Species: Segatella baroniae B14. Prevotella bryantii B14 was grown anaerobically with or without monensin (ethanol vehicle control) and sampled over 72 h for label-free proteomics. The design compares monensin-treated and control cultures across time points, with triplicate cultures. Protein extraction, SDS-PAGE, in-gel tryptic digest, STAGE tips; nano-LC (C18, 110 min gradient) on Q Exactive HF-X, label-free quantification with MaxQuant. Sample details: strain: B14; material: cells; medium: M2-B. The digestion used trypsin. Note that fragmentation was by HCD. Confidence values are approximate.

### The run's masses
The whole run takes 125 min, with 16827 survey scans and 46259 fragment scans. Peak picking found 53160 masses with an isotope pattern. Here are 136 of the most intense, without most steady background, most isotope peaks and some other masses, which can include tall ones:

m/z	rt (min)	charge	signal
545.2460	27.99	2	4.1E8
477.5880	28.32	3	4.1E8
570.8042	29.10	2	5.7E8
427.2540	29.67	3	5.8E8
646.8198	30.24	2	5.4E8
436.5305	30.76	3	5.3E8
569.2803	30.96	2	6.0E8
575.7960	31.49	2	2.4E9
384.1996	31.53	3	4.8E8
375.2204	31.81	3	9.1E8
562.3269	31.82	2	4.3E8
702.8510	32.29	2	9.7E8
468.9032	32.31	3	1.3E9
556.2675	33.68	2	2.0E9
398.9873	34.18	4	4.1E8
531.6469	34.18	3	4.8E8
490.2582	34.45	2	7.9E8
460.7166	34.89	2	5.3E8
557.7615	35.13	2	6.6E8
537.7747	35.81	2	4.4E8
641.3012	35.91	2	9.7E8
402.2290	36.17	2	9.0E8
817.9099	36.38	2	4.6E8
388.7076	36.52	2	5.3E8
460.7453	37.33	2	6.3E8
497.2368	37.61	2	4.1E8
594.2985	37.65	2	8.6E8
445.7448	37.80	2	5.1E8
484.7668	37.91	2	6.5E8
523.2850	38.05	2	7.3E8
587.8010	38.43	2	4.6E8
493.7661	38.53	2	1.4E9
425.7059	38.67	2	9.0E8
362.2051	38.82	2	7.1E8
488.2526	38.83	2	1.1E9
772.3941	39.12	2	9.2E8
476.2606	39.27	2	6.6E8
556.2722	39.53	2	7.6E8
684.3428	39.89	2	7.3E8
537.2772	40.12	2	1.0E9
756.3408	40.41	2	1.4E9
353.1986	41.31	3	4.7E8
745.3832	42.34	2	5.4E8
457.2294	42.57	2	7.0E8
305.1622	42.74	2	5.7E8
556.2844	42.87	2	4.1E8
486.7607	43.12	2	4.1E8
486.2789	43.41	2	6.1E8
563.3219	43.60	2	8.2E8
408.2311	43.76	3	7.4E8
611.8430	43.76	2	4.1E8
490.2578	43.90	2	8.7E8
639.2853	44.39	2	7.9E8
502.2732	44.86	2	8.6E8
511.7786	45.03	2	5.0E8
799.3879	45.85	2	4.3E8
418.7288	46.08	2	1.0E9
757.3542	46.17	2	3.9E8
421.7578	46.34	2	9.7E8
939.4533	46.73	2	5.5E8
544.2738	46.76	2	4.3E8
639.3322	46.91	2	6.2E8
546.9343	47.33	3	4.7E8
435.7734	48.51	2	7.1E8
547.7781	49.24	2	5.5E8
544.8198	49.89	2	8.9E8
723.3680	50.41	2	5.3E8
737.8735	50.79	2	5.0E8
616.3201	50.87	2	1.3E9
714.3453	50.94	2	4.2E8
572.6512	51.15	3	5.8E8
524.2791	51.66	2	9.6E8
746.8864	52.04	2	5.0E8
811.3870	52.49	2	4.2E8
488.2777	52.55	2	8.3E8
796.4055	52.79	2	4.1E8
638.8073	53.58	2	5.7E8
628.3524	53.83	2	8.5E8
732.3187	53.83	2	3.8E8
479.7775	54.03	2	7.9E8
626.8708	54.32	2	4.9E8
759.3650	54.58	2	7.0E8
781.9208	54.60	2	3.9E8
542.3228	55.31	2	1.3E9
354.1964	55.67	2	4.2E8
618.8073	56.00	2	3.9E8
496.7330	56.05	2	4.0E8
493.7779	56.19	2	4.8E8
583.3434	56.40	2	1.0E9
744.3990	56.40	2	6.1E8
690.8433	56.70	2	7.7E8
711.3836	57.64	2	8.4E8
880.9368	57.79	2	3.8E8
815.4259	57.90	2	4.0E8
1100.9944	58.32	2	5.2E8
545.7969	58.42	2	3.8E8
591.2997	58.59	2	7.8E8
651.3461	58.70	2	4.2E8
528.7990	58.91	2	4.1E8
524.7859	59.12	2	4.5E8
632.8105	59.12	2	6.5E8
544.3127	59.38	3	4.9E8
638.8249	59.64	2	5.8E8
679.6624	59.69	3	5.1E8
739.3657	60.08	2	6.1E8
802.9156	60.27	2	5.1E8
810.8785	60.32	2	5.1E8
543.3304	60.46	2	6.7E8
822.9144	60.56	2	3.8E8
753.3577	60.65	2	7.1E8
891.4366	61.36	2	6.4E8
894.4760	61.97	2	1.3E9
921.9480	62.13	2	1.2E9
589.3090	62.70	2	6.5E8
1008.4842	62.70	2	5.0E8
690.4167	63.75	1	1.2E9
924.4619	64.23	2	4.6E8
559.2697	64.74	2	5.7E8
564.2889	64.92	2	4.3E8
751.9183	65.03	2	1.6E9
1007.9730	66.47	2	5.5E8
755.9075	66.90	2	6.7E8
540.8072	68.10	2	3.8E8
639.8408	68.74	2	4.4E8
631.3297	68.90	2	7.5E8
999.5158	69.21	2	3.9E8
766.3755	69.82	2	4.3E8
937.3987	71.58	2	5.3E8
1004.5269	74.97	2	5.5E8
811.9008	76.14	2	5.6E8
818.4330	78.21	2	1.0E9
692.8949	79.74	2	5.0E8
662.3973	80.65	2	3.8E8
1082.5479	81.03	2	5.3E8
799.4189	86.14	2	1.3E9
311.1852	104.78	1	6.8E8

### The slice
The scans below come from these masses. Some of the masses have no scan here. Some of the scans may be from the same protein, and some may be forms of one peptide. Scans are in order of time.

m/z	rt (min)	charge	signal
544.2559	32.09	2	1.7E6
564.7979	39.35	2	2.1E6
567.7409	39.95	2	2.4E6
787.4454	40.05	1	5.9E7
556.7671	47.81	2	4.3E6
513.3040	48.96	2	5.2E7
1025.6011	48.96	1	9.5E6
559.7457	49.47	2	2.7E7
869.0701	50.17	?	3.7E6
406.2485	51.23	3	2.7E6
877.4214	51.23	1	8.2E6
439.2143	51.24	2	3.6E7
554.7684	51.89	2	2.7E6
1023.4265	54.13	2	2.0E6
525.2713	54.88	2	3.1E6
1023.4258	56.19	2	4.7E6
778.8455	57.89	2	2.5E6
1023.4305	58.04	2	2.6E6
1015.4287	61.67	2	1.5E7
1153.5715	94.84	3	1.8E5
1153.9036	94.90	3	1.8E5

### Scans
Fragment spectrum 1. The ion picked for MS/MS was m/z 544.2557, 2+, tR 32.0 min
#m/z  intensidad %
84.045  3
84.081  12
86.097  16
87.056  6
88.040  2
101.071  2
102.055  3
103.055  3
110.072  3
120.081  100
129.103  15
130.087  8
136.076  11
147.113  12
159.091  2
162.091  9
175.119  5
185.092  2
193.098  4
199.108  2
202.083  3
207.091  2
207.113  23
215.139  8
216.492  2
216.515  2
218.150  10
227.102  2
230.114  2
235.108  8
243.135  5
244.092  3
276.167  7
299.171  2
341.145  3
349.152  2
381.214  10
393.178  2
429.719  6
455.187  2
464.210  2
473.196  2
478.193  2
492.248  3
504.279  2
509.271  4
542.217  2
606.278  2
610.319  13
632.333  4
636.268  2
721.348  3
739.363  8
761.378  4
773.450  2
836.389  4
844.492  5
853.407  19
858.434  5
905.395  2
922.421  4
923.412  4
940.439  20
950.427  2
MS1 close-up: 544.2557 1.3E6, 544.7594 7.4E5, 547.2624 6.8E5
Labelled peaks: 147.113 [y1], 218.150 [y2], 381.214 [y3], 509.271 [y4], 610.319 [y5], 739.363 [y6], 853.407 [y7], 940.439 [y8], 235.108 [b2], 349.152 [b3], 478.193 [b4], 129.103 [y1-H2O], 130.087 [y1-NH3], 492.248 [y4-NH3], 721.348 [y6-H2O], 922.421 [y8-H2O], 923.412 [y8-NH3], 207.113 [a2], 202.083 [internal SN], 230.114 [internal TQ], 244.092 [internal NE], 393.178 [internal TQY], 473.196 [internal NETQ], 84.045 [imm. E-H2O], 84.081 [imm. K-NH3], 87.056 [imm. N], 101.071 [imm. Q], 102.055 [imm. E], 120.081 [imm. F], 136.076 [imm. Y]
Hits:
- FSNETQYAK	0.99

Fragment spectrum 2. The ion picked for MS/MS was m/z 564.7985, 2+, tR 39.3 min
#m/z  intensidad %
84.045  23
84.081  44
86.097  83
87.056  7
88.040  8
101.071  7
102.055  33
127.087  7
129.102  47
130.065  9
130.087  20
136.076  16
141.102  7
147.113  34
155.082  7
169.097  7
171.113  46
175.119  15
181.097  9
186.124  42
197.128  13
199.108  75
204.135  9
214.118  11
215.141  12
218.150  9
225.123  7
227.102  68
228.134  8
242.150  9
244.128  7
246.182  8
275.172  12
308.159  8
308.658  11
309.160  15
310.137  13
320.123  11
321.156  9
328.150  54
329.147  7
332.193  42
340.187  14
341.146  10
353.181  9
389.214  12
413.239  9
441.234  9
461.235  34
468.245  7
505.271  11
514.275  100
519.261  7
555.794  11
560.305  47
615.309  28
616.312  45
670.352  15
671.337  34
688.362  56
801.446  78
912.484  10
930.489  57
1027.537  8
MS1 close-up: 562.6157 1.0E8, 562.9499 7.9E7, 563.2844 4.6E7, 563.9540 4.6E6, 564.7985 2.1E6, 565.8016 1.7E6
Labelled peaks: 147.113 [y1], 218.150 [y2], 275.172 [y3], 332.193 [y4], 461.235 [y5], 560.305 [y6], 688.362 [y7], 801.446 [y8], 930.489 [y9], 1027.537 [y10], 514.275 [y10++], 199.108 [b2], 328.150 [b3], 441.234 [b4], 129.102 [y1-H2O], 130.087 [y1-NH3], 670.352 [y7-H2O], 671.337 [y7-NH3], 912.484 [y9-H2O], 505.271 [y10-H2O++], 181.097 [b2-H2O], 310.137 [b3-H2O], 171.113 [a2], 413.239 [a4], 555.794 [precursor-H2O++], 227.102 [internal PE], 228.134 [internal QV], 242.150 [internal IQ], 340.187 [internal PEI], 468.245 [internal PEIQ], 84.045 [imm. E-H2O], 84.081 [imm. K-NH3], 86.097 [imm. L/I], 101.071 [imm. Q], 102.055 [imm. E]
Hits:
- TPEIQVEGGAK	0.99

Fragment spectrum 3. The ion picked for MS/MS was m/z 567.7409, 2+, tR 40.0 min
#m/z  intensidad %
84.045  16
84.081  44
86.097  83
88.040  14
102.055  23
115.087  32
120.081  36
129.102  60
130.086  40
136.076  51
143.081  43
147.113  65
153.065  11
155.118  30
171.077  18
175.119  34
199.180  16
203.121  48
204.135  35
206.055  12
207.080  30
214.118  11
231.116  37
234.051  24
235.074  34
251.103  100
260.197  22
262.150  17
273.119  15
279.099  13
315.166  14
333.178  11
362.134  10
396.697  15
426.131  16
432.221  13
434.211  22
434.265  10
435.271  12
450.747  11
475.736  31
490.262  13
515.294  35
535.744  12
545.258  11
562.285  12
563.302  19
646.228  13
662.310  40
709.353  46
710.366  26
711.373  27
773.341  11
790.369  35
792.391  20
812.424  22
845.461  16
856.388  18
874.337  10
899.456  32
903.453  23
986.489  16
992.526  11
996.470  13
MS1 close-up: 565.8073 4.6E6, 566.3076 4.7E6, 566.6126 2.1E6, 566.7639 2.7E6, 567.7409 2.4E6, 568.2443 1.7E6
Labelled peaks: 147.113 [y1], 204.135 [y2], 333.178 [y3], 562.285 [y5], 709.353 [y6], 856.388 [y7], 279.099 [b2], 426.131 [b3], 129.102 [y1-H2O], 130.086 [y1-NH3], 315.166 [y3-H2O], 545.258 [y5-NH3], 792.391 [y7-CH4SO], 362.134 [b3-CH4SO], 88.040 [a1], 251.103 [a2], 535.744 [precursor-CH4SO++], 84.045 [imm. E-H2O], 84.081 [imm. K-NH3], 102.055 [imm. E], 120.081 [imm. F], 136.076 [imm. Y]
Hits:
- DYM(ox)FQTEGK	0.99

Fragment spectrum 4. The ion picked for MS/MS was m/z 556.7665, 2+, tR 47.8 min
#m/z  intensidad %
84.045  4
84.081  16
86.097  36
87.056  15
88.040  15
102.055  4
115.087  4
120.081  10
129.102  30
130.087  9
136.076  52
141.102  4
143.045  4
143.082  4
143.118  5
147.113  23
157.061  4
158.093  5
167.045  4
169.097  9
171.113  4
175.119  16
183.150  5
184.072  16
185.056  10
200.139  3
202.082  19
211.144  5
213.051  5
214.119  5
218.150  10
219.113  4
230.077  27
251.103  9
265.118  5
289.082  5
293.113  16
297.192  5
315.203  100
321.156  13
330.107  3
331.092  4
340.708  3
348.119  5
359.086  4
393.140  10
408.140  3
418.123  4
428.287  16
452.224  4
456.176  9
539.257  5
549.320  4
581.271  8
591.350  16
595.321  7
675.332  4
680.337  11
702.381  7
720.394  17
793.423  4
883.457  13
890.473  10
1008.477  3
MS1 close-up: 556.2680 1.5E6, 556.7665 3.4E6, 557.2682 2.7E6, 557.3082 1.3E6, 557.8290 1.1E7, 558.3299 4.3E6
Labelled peaks: 147.113 [y1], 218.150 [y2], 315.203 [y3], 428.287 [y4], 591.350 [y5], 720.394 [y6], 883.457 [y7], 230.077 [b2], 393.140 [b3], 129.102 [y1-H2O], 130.087 [y1-NH3], 200.139 [y2-H2O], 297.192 [y3-H2O], 702.381 [y6-H2O], 213.051 [b2-NH3], 87.056 [a1], 202.082 [a2], 141.102 [internal PA-CO], 169.097 [internal PA], 183.150 [internal LP-CO], 211.144 [internal LP], 265.118 [internal YE-CO], 293.113 [internal YE], 408.140 [internal DYE], 456.176 [internal YEY], 84.045 [imm. E-H2O], 84.081 [imm. K-NH3], 86.097 [imm. L/I], 88.040 [imm. D], 102.055 [imm. E], 136.076 [imm. Y]
Hits:
- NDYEYLPAK	0.99
Probably co-isolated: LKESHIAPLVEYNR/3 at m/z 556.97, with 175.119 [y1], 452.224 [y3], 581.271 [y4], 595.321 [b5], 680.337 [y5], 793.423 [y6], 890.473 [y7]

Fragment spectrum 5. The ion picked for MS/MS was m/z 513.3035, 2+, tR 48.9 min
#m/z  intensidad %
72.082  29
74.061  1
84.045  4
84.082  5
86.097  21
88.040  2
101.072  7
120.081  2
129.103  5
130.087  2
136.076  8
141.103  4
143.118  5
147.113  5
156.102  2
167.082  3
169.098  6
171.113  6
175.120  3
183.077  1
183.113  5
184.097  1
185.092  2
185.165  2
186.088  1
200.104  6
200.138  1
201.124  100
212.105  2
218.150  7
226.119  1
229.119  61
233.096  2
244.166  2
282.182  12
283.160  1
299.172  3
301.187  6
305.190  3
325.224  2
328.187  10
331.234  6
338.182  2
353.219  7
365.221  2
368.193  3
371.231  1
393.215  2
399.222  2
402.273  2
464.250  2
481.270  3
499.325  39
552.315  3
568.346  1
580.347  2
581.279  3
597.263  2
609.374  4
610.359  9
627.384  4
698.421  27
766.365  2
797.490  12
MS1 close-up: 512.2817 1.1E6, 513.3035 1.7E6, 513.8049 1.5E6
Labelled peaks: 147.113 [y1], 218.150 [y2], 331.234 [y3], 402.273 [y4], 499.325 [y5], 627.384 [y6], 698.421 [y7], 797.490 [y8], 229.119 [b2], 328.187 [b3], 399.222 [b4], 129.103 [y1-H2O], 130.087 [y1-NH3], 200.138 [y2-H2O], 610.359 [y6-NH3], 88.040 [a1], 201.124 [a2], 371.231 [a4], 141.103 [internal PA-CO], 143.118 [internal VA-CO], 169.098 [internal PA], 171.113 [internal VA], 200.104 [internal AQ], 226.119 [internal QP], 282.182 [internal PAL], 299.172 [internal VAQ], 353.219 [internal PALA], 368.193 [internal AQPA], 72.082 [imm. V], 84.045 [imm. Q-NH3], 84.082 [imm. K-NH3], 86.097 [imm. L/I], 101.072 [imm. Q]
Hits:
- DLVAQPALAK	0.99

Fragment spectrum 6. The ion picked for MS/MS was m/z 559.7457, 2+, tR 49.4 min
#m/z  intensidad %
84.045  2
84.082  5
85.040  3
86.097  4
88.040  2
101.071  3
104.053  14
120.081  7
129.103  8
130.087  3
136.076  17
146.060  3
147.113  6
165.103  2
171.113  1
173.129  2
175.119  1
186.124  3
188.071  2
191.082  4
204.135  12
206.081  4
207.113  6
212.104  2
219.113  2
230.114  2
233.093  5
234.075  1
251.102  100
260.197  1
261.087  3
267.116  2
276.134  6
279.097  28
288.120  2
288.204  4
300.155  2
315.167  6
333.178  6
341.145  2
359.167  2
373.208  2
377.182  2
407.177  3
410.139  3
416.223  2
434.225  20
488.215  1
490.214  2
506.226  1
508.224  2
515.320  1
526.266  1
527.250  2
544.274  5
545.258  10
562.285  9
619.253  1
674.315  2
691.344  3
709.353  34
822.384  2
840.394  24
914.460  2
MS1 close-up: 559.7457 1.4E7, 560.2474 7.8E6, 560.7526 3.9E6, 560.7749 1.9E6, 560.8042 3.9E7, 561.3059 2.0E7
Against scan 3, this peptide measures about 15.99 Da lighter. Recurring here: scan 3's b2, y1, y2, y3, y5 and y6. Shifted by that mass: that scan's b3 to 410.139, y7 to 840.394.
Labelled peaks: 147.113 [y1], 204.135 [y2], 333.178 [y3], 434.225 [y4], 562.285 [y5], 709.353 [y6], 840.394 [y7], 279.097 [b2], 410.139 [b3], 129.103 [y1-H2O], 130.087 [y1-NH3], 186.124 [y2-H2O], 315.167 [y3-H2O], 544.274 [y5-H2O], 545.258 [y5-NH3], 691.344 [y6-H2O], 822.384 [y7-H2O], 261.087 [b2-H2O], 88.040 [a1], 251.102 [a2], 212.104 [internal QT-H2O], 230.114 [internal QT], 276.134 [internal FQ], 288.120 [internal TEG], 377.182 [internal FQT], 407.177 [internal MFQ], 506.226 [internal FQTE], 508.224 [internal MFQT], 84.045 [imm. E-H2O], 84.082 [imm. K-NH3], 101.071 [imm. Q], 104.053 [imm. M], 120.081 [imm. F], 136.076 [imm. Y]
Hits:
- DYMFQTEGK	0.99

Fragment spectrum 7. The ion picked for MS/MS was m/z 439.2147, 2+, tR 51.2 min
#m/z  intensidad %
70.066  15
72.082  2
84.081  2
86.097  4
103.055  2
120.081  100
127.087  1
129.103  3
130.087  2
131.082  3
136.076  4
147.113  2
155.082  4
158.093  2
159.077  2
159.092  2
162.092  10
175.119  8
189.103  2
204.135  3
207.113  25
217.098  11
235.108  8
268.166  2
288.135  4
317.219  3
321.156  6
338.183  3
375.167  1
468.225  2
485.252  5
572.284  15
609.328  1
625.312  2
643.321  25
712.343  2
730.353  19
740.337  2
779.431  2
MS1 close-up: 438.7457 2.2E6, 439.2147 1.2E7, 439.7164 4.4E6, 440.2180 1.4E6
Labelled peaks: 175.119 [y1], 338.183 [y2], 485.252 [y3], 572.284 [y4], 643.321 [y5], 730.353 [y6], 235.108 [b2], 158.093 [y1-NH3], 321.156 [y2-NH3], 468.225 [y3-NH3], 625.312 [y5-H2O], 712.343 [y6-H2O], 217.098 [b2-H2O], 288.135 [b3-H2O], 375.167 [b4-H2O], 207.113 [a2], 131.082 [internal SA-CO], 159.077 [internal SA], 120.081 [imm. F], 136.076 [imm. Y]
Hits:
- FSASFYR	0.99

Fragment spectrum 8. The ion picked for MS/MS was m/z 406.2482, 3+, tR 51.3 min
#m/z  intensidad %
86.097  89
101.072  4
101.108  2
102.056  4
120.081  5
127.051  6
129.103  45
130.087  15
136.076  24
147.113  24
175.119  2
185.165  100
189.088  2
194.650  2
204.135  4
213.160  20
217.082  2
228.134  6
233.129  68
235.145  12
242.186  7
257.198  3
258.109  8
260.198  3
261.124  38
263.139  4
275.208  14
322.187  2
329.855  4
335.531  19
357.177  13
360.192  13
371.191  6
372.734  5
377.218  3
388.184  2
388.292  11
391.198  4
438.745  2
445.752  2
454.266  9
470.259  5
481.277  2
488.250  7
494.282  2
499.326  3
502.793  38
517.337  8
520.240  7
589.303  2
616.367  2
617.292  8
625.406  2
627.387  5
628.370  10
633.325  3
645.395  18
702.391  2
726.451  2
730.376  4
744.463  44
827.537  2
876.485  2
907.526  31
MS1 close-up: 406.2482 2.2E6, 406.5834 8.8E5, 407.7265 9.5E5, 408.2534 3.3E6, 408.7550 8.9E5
Labelled peaks: 147.113 [y1], 275.208 [y2], 388.292 [y3], 194.650 [y3++], 517.337 [y4], 645.395 [y5], 744.463 [y6], 372.734 [y6++], 907.526 [y7], 454.266 [y7++], 502.793 [y8++], 335.531 [y8+++], 213.160 [b2], 129.103 [y1-H2O], 130.087 [y1-NH3], 257.198 [y2-H2O], 499.326 [y4-H2O], 627.387 [y5-H2O], 628.370 [y5-NH3], 726.451 [y6-H2O], 445.752 [y7-NH3++], 494.282 [y8-NH3++], 185.165 [a2], 228.134 [internal VQ], 233.129 [internal PY-CO], 235.145 [internal YV-CO], 242.186 [internal LK], 258.109 [internal QE], 261.124 [internal PY], 263.139 [internal YV], 357.177 [internal VQE], 360.192 [internal VPY], 371.191 [internal QEL], 391.198 [internal YVQ], 470.259 [internal VQEL], 488.250 [internal PYVQ], 520.240 [internal YVQE], 617.292 [internal PYVQE], 730.376 [internal PYVQEL], 86.097 [imm. L/I], 101.072 [imm. Q], 101.108 [imm. K], 102.056 [imm. E], 136.076 [imm. Y]
Hits:
- LVPYVQELKK	0.99

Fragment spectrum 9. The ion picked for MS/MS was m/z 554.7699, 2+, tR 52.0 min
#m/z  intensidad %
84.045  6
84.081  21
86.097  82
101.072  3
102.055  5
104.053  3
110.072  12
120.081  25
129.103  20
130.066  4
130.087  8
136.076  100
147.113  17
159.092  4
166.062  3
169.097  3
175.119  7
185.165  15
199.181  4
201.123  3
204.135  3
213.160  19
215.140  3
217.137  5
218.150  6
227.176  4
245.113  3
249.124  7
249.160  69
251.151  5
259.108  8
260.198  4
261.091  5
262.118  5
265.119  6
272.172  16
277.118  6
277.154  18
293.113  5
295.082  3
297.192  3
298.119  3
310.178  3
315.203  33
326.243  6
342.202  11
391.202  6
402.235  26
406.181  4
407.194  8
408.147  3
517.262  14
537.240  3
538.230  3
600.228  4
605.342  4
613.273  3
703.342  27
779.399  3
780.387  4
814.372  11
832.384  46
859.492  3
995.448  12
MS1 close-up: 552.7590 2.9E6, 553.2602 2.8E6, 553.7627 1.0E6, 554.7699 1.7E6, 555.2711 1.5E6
Labelled peaks: 147.113 [y1], 218.150 [y2], 315.203 [y3], 402.235 [y4], 517.262 [y5], 703.342 [y6], 832.384 [y7], 995.448 [y8], 277.154 [b2], 129.103 [y1-H2O], 130.087 [y1-NH3], 201.123 [y2-NH3], 297.192 [y3-H2O], 814.372 [y7-H2O], 249.160 [a2], 169.097 [internal PA], 265.119 [internal YE-CO], 293.113 [internal YE], 84.045 [imm. E-H2O], 84.081 [imm. K-NH3], 86.097 [imm. L/I], 102.055 [imm. E], 136.076 [imm. Y], 159.092 [imm. W]
Hits:
- LYEWDSPAK	0.99

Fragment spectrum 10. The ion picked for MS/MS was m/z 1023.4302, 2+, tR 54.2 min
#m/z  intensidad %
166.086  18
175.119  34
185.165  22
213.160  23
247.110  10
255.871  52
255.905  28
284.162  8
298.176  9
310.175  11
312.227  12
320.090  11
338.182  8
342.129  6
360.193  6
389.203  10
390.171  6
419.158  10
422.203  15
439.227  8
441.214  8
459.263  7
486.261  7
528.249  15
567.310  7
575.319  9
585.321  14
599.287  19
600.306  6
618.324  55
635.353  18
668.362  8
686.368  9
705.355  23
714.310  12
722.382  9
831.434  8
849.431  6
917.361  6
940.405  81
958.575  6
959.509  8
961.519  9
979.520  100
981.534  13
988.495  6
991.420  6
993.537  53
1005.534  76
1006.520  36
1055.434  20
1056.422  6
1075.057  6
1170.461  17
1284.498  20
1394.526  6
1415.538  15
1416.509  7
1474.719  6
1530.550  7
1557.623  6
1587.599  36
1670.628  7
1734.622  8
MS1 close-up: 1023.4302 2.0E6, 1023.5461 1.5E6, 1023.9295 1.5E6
Labelled peaks: 310.175 [y2], 441.214 [y3], 528.249 [y4], 599.287 [y5], 714.310 [y6], 940.405 [y8], 1055.434 [y9], 1170.461 [y10], 1284.498 [y11], 1415.538 [y12], 1530.550 [y13], 1587.599 [y14], 1734.622 [y15], 917.361 [y16++], 213.160 [b2], 312.227 [b3], 459.263 [b4], 991.420 [b9], 1670.628 [y15-CH4SO], 567.310 [b6-CH4SO], 185.165 [a2], 320.090 [internal M(ox)GD], 342.129 [internal DPE], 360.193 [internal IVM(ox)], 419.158 [internal VM(ox)GD]
Hits:
- VIVM(ox)GDMNDDPEDASMYK	0.99

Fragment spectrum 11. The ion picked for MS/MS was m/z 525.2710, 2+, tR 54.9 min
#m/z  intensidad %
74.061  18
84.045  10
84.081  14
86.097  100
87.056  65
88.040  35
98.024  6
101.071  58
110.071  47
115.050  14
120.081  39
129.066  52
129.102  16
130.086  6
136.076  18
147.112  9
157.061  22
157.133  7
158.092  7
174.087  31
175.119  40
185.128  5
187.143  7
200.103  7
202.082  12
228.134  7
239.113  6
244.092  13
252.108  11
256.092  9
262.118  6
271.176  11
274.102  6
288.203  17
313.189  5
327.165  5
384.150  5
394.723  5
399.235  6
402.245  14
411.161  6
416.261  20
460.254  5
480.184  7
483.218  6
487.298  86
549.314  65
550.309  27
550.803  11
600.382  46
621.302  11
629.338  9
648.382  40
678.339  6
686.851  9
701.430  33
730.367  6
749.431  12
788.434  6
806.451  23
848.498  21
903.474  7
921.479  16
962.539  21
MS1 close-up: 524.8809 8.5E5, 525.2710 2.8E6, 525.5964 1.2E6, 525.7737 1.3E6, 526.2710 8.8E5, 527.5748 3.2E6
Labelled peaks: 175.119 [y1], 288.203 [y2], 402.245 [y3], 549.314 [y4], 648.382 [y5], 749.431 [y6], 806.451 [y7], 921.479 [y8], 129.066 [b2], 244.092 [b3], 158.092 [y1-NH3], 271.176 [y2-NH3], 788.434 [y7-H2O], 394.723 [y7-H2O++], 903.474 [y8-H2O], 384.150 [b5-H2O], 483.218 [b6-H2O], 101.071 [a2], 228.134 [internal NI], 256.092 [internal DGT-H2O], 262.118 [internal FN], 274.102 [internal DGT], 74.061 [imm. T], 86.097 [imm. L/I], 87.056 [imm. N], 88.040 [imm. D], 120.081 [imm. F]
Hits:
- GADGTVFNIR	0.99

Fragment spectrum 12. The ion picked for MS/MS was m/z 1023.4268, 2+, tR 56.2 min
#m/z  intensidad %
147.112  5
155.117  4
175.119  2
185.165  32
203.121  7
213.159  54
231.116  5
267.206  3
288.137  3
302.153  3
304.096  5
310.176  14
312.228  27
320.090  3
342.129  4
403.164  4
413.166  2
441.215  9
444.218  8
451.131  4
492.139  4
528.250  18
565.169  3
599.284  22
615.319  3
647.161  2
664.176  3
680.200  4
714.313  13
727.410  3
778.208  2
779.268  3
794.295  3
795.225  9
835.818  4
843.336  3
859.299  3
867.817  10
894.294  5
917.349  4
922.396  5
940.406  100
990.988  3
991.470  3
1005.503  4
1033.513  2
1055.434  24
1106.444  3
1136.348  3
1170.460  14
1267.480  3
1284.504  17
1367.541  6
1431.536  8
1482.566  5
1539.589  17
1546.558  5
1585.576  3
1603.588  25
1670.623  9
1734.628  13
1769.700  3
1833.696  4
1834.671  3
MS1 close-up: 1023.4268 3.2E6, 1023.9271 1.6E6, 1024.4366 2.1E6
Same precursor as scan 10, but 2 min later. A modification may sit on another residue here, which would move the fragments between the two sites. Recurring here: scan 10's y5, y6, y8, y9, y10, y11, y15 and y16++.
Labelled peaks: 147.112 [y1], 310.176 [y2], 441.215 [y3], 528.250 [y4], 599.284 [y5], 714.313 [y6], 940.406 [y8], 1055.434 [y9], 1170.460 [y10], 1284.504 [y11], 1431.536 [y12], 1546.558 [y13], 1603.588 [y14], 1734.628 [y15], 867.817 [y15++], 1833.696 [y16], 917.349 [y16++], 213.159 [b2], 312.228 [b3], 615.319 [b6], 1106.444 [b10], 922.396 [y8-H2O], 1267.480 [y11-NH3], 1367.541 [y12-CH4SO], 1482.566 [y13-CH4SO], 1539.589 [y14-CH4SO], 1585.576 [y14-H2O], 1670.623 [y15-CH4SO], 835.818 [y15-CH4SO++], 859.299 [y15-NH3++], 1769.700 [y16-CH4SO], 185.165 [a2], 203.121 [internal VM-CO], 231.116 [internal VM], 288.137 [internal VMG], 304.096 [internal MGD], 320.090 [internal GDM(ox)], 342.129 [internal DPE], 403.164 [internal VMGD], 413.166 [internal PEDA], 451.131 [internal MGDM(ox)], 492.139 [internal DM(ox)ND]
Hits:
- VIVMGDM(ox)NDDPEDASMYK	0.99

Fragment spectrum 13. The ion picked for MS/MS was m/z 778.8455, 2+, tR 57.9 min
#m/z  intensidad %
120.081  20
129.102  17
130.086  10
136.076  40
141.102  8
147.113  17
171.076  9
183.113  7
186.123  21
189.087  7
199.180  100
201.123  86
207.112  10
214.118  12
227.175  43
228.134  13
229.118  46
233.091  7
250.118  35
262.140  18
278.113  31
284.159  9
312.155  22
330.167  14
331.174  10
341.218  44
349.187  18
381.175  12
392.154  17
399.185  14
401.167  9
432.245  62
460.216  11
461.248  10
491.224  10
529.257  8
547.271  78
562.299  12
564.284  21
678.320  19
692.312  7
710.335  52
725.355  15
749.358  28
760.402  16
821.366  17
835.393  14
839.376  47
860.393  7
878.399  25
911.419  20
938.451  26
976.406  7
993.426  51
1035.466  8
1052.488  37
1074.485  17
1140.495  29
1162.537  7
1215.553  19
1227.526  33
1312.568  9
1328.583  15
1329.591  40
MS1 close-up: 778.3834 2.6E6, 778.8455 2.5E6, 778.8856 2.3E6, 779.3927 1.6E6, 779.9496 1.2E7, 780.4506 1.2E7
Labelled peaks: none
Hits: no peptide assigned
A peptide near this m/z would explain some peaks: KNYDNVTPTEVYADYTGASAR/3 at m/z 779.03, with 461.248 [y5], 725.355 [y7], 835.393 [b7], 911.419 [y9], 1074.485 [y10], 1162.537 [b10]

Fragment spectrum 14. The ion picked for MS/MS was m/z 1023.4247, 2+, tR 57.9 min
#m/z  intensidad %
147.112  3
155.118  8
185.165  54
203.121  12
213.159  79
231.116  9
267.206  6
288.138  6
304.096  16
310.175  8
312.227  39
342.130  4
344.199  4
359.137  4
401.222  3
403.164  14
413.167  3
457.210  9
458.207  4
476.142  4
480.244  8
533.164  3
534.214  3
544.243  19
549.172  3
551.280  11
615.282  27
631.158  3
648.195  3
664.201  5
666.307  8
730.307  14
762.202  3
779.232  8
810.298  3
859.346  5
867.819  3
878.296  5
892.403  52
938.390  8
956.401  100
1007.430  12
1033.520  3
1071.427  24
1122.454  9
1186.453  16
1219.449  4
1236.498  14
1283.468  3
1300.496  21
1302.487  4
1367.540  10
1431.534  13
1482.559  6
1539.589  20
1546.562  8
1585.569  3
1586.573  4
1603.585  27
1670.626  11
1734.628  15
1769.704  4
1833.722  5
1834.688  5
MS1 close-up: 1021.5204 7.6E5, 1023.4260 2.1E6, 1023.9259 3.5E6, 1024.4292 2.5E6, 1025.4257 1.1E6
Same precursor as scan 12, but 2 min later. A modification may sit on another residue here, which would move the fragments between the two sites. Shared peaks include scan 12's b3, y1, y2, y12, y13, y14, y15 and y15++.
Labelled peaks: 147.112 [y1], 310.175 [y2], 457.210 [y3], 544.243 [y4], 615.282 [y5], 730.307 [y6], 859.346 [y7], 956.401 [y8], 1071.427 [y9], 1186.453 [y10], 1300.496 [y11], 1431.534 [y12], 1546.562 [y13], 1603.585 [y14], 1734.628 [y15], 867.819 [y15++], 213.159 [b2], 312.227 [b3], 480.244 [y4-CH4SO], 551.280 [y5-CH4SO], 666.307 [y6-CH4SO], 892.403 [y8-CH4SO], 938.390 [y8-H2O], 1007.430 [y9-CH4SO], 1122.454 [y10-CH4SO], 1236.498 [y11-CH4SO], 1283.468 [y11-NH3], 1367.540 [y12-CH4SO], 1482.559 [y13-CH4SO], 1539.589 [y14-CH4SO], 1585.569 [y14-H2O], 1670.626 [y15-CH4SO], 1769.704 [y16-CH4SO], 185.165 [a2], 203.121 [internal VM-CO], 231.116 [internal VM], 288.138 [internal VMG], 304.096 [internal MGD], 342.130 [internal DPE], 344.199 [internal IVM], 401.222 [internal IVMG], 403.164 [internal VMGD], 413.167 [internal PEDA], 476.142 [internal DMND], 1586.573 [y14-H2O isotope]
Hits:
- VIVMGDMNDDPEDASM(ox)YK	0.99

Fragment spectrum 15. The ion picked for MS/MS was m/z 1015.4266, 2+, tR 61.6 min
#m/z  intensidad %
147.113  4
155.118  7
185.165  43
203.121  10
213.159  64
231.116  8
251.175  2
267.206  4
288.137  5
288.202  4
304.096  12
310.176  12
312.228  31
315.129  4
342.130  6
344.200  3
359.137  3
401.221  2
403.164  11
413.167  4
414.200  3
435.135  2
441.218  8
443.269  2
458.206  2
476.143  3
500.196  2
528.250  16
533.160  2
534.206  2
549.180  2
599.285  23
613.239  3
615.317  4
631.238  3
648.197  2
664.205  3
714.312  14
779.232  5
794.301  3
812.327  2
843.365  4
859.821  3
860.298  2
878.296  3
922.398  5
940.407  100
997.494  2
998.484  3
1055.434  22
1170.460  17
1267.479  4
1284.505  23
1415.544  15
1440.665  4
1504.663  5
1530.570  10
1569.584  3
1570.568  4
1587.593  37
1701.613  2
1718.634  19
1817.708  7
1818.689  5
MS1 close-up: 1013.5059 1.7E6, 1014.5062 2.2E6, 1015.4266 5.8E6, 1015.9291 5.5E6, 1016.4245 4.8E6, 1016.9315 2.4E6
Against scan 14, the neutral mass is about 16.00 Da lighter. Shared peaks include that scan's b2, b3, y1 and y2. Moved by the same mass: that scan's y3 to 441.218, y4 to 528.250, y5 to 599.285, y6 to 714.312, y8 to 940.407.
Labelled peaks: 147.113 [y1], 310.176 [y2], 441.218 [y3], 528.250 [y4], 599.285 [y5], 714.312 [y6], 940.407 [y8], 1055.434 [y9], 1170.460 [y10], 1284.505 [y11], 1415.544 [y12], 1530.570 [y13], 1587.593 [y14], 794.301 [y14++], 1718.634 [y15], 859.821 [y15++], 1817.708 [y16], 213.159 [b2], 312.228 [b3], 443.269 [b4], 615.317 [b6], 922.398 [y8-H2O], 1267.479 [y11-NH3], 1569.584 [y14-H2O], 1570.568 [y14-NH3], 1701.613 [y15-NH3], 185.165 [a2], 203.121 [internal VM-CO], 231.116 [internal VM], 288.137 [internal VMG], 304.096 [internal MGD], 342.130 [internal DPE], 344.200 [internal IVM], 401.221 [internal IVMG], 403.164 [internal VMGD], 413.167 [internal PEDA], 435.135 [internal MGDM], 476.143 [internal DMND], 500.196 [internal PEDAS], 631.238 [internal PEDASM]
Hits:
- VIVMGDMNDDPEDASMYK	0.99

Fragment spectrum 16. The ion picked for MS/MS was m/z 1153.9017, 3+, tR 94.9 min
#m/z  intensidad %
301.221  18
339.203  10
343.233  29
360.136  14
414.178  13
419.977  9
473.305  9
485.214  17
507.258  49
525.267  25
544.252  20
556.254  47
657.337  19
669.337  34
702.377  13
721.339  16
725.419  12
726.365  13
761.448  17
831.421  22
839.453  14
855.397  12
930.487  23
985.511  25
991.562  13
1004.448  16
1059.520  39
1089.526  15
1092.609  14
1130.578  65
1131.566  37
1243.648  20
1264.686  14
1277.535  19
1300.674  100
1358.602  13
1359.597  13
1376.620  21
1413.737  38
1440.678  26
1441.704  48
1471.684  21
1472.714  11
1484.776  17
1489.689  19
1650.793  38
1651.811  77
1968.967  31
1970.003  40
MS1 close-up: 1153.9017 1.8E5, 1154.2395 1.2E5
Labelled peaks: 473.305 [y4], 702.377 [y6], 831.421 [y7], 930.487 [y8], 1059.520 [y9], 1130.578 [y10], 1243.648 [y11], 1300.674 [y12], 1413.737 [y13], 1484.776 [y14], 1968.967 [y19], 544.252 [b5], 657.337 [b6], 1004.448 [b9], 1277.535 [b12], 1376.620 [b13], 1489.689 [b14], 726.365 [b7-H2O], 855.397 [b8-H2O], 1358.602 [b13-H2O], 1359.597 [b13-NH3], 1471.684 [b14-H2O], 414.178 [internal PVGC(cam)], 485.214 [internal PVGC(cam)A], 556.254 [internal PVGC(cam)AA]
Hits:
- NMAQVLSEMGTDVIPVGC(cam)AAIGLAEVENDNVLK as its M+2 isotope	0.99

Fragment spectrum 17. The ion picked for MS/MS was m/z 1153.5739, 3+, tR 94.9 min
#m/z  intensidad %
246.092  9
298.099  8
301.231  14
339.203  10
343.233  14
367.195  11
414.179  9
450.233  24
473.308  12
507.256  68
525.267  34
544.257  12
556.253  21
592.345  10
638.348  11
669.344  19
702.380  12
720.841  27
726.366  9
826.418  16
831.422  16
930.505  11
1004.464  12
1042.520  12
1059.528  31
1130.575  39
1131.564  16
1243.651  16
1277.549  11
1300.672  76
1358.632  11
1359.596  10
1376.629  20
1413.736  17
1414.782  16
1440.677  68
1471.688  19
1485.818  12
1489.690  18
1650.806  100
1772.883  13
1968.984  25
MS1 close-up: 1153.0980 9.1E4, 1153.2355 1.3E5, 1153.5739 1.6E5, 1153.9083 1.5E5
Labelled peaks: 473.308 [y4], 702.380 [y6], 831.422 [y7], 930.505 [y8], 1059.528 [y9], 1130.575 [y10], 1243.651 [y11], 1300.672 [y12], 1413.736 [y13], 1772.883 [y17], 1968.984 [y19], 246.092 [b2], 544.257 [b5], 1004.464 [b9], 1277.549 [b12], 1376.629 [b13], 1489.690 [b14], 1042.520 [y9-NH3], 726.366 [b7-H2O], 1358.632 [b13-H2O], 1359.596 [b13-NH3], 1471.688 [b14-H2O], 414.179 [internal PVGC(cam)], 556.253 [internal PVGC(cam)AA]
Hits:
- NMAQVLSEMGTDVIPVGC(cam)AAIGLAEVENDNVLK as its M+1 isotope	0.99

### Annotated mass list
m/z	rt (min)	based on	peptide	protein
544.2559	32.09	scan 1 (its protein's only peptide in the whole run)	FSNETQYAK	Curli production assembly/transport component CsgG (D8DX96) (rests on one peptide)
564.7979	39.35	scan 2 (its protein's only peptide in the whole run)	TPEIQVEGGAK	leuB (rests on one peptide)
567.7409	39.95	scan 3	DYM(ox)FQTEGK	Endonuclease/exonuclease/phosphatase family protein (D8DUU7)
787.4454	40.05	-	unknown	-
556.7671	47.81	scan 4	NDYEYLPAK	Endonuclease/exonuclease/phosphatase family protein (D8DUU7)
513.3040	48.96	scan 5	DLVAQPALAK	Endonuclease/exonuclease/phosphatase family protein (D8DUU7)
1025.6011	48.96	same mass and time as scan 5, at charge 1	DLVAQPALAK	Endonuclease/exonuclease/phosphatase family protein (D8DUU7)
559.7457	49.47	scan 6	DYMFQTEGK	Endonuclease/exonuclease/phosphatase family protein (D8DUU7)
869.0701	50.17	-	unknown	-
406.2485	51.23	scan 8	LVPYVQELKK	Endonuclease/exonuclease/phosphatase family protein (D8DUU7)
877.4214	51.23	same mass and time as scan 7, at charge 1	FSASFYR	Endonuclease/exonuclease/phosphatase family protein (D8DUU7)
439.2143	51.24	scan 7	FSASFYR	Endonuclease/exonuclease/phosphatase family protein (D8DUU7)
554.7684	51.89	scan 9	LYEWDSPAK	Uncharacterized protein (D8DWZ9)
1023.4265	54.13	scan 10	VIVM(ox)GDMNDDPEDASMYK	Endonuclease/exonuclease/phosphatase family protein (D8DUU7)
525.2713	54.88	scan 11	GADGTVFNIR	Uncharacterized protein (D8DWZ9)
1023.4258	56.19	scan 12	VIVMGDM(ox)NDDPEDASMYK	Endonuclease/exonuclease/phosphatase family protein (D8DUU7)
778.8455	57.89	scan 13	unknown	-
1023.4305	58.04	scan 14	VIVMGDMNDDPEDASM(ox)YK	Endonuclease/exonuclease/phosphatase family protein (D8DUU7)
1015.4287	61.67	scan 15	VIVMGDMNDDPEDASMYK	Endonuclease/exonuclease/phosphatase family protein (D8DUU7)
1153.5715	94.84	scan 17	NMAQVLSEMGTDVIPVGC(cam)AAIGLAEVENDNVLK as its M+1 isotope	Endonuclease/exonuclease/phosphatase family protein (D8DUU7)
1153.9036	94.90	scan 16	NMAQVLSEMGTDVIPVGC(cam)AAIGLAEVENDNVLK as its M+2 isotope	Endonuclease/exonuclease/phosphatase family protein (D8DUU7)

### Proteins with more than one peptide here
- Scans 3, 4, 5, 6, 7, 8, 10, 12, 14, 15, 16 and 17: 7 peptides of Endonuclease/exonuclease/phosphatase family protein (PBR_1850, D8DUU7, Segatella baroniae). These scans cover residues 47-55, 68-110, 144-153, 185-191, 214-231 and 303-311 of its 344 residues.
- Scans 9 and 11: 2 peptides of Uncharacterized protein (PBR_2227, D8DWZ9, Segatella baroniae). These scans cover residues 173-181 and 207-216 of its 231 residues.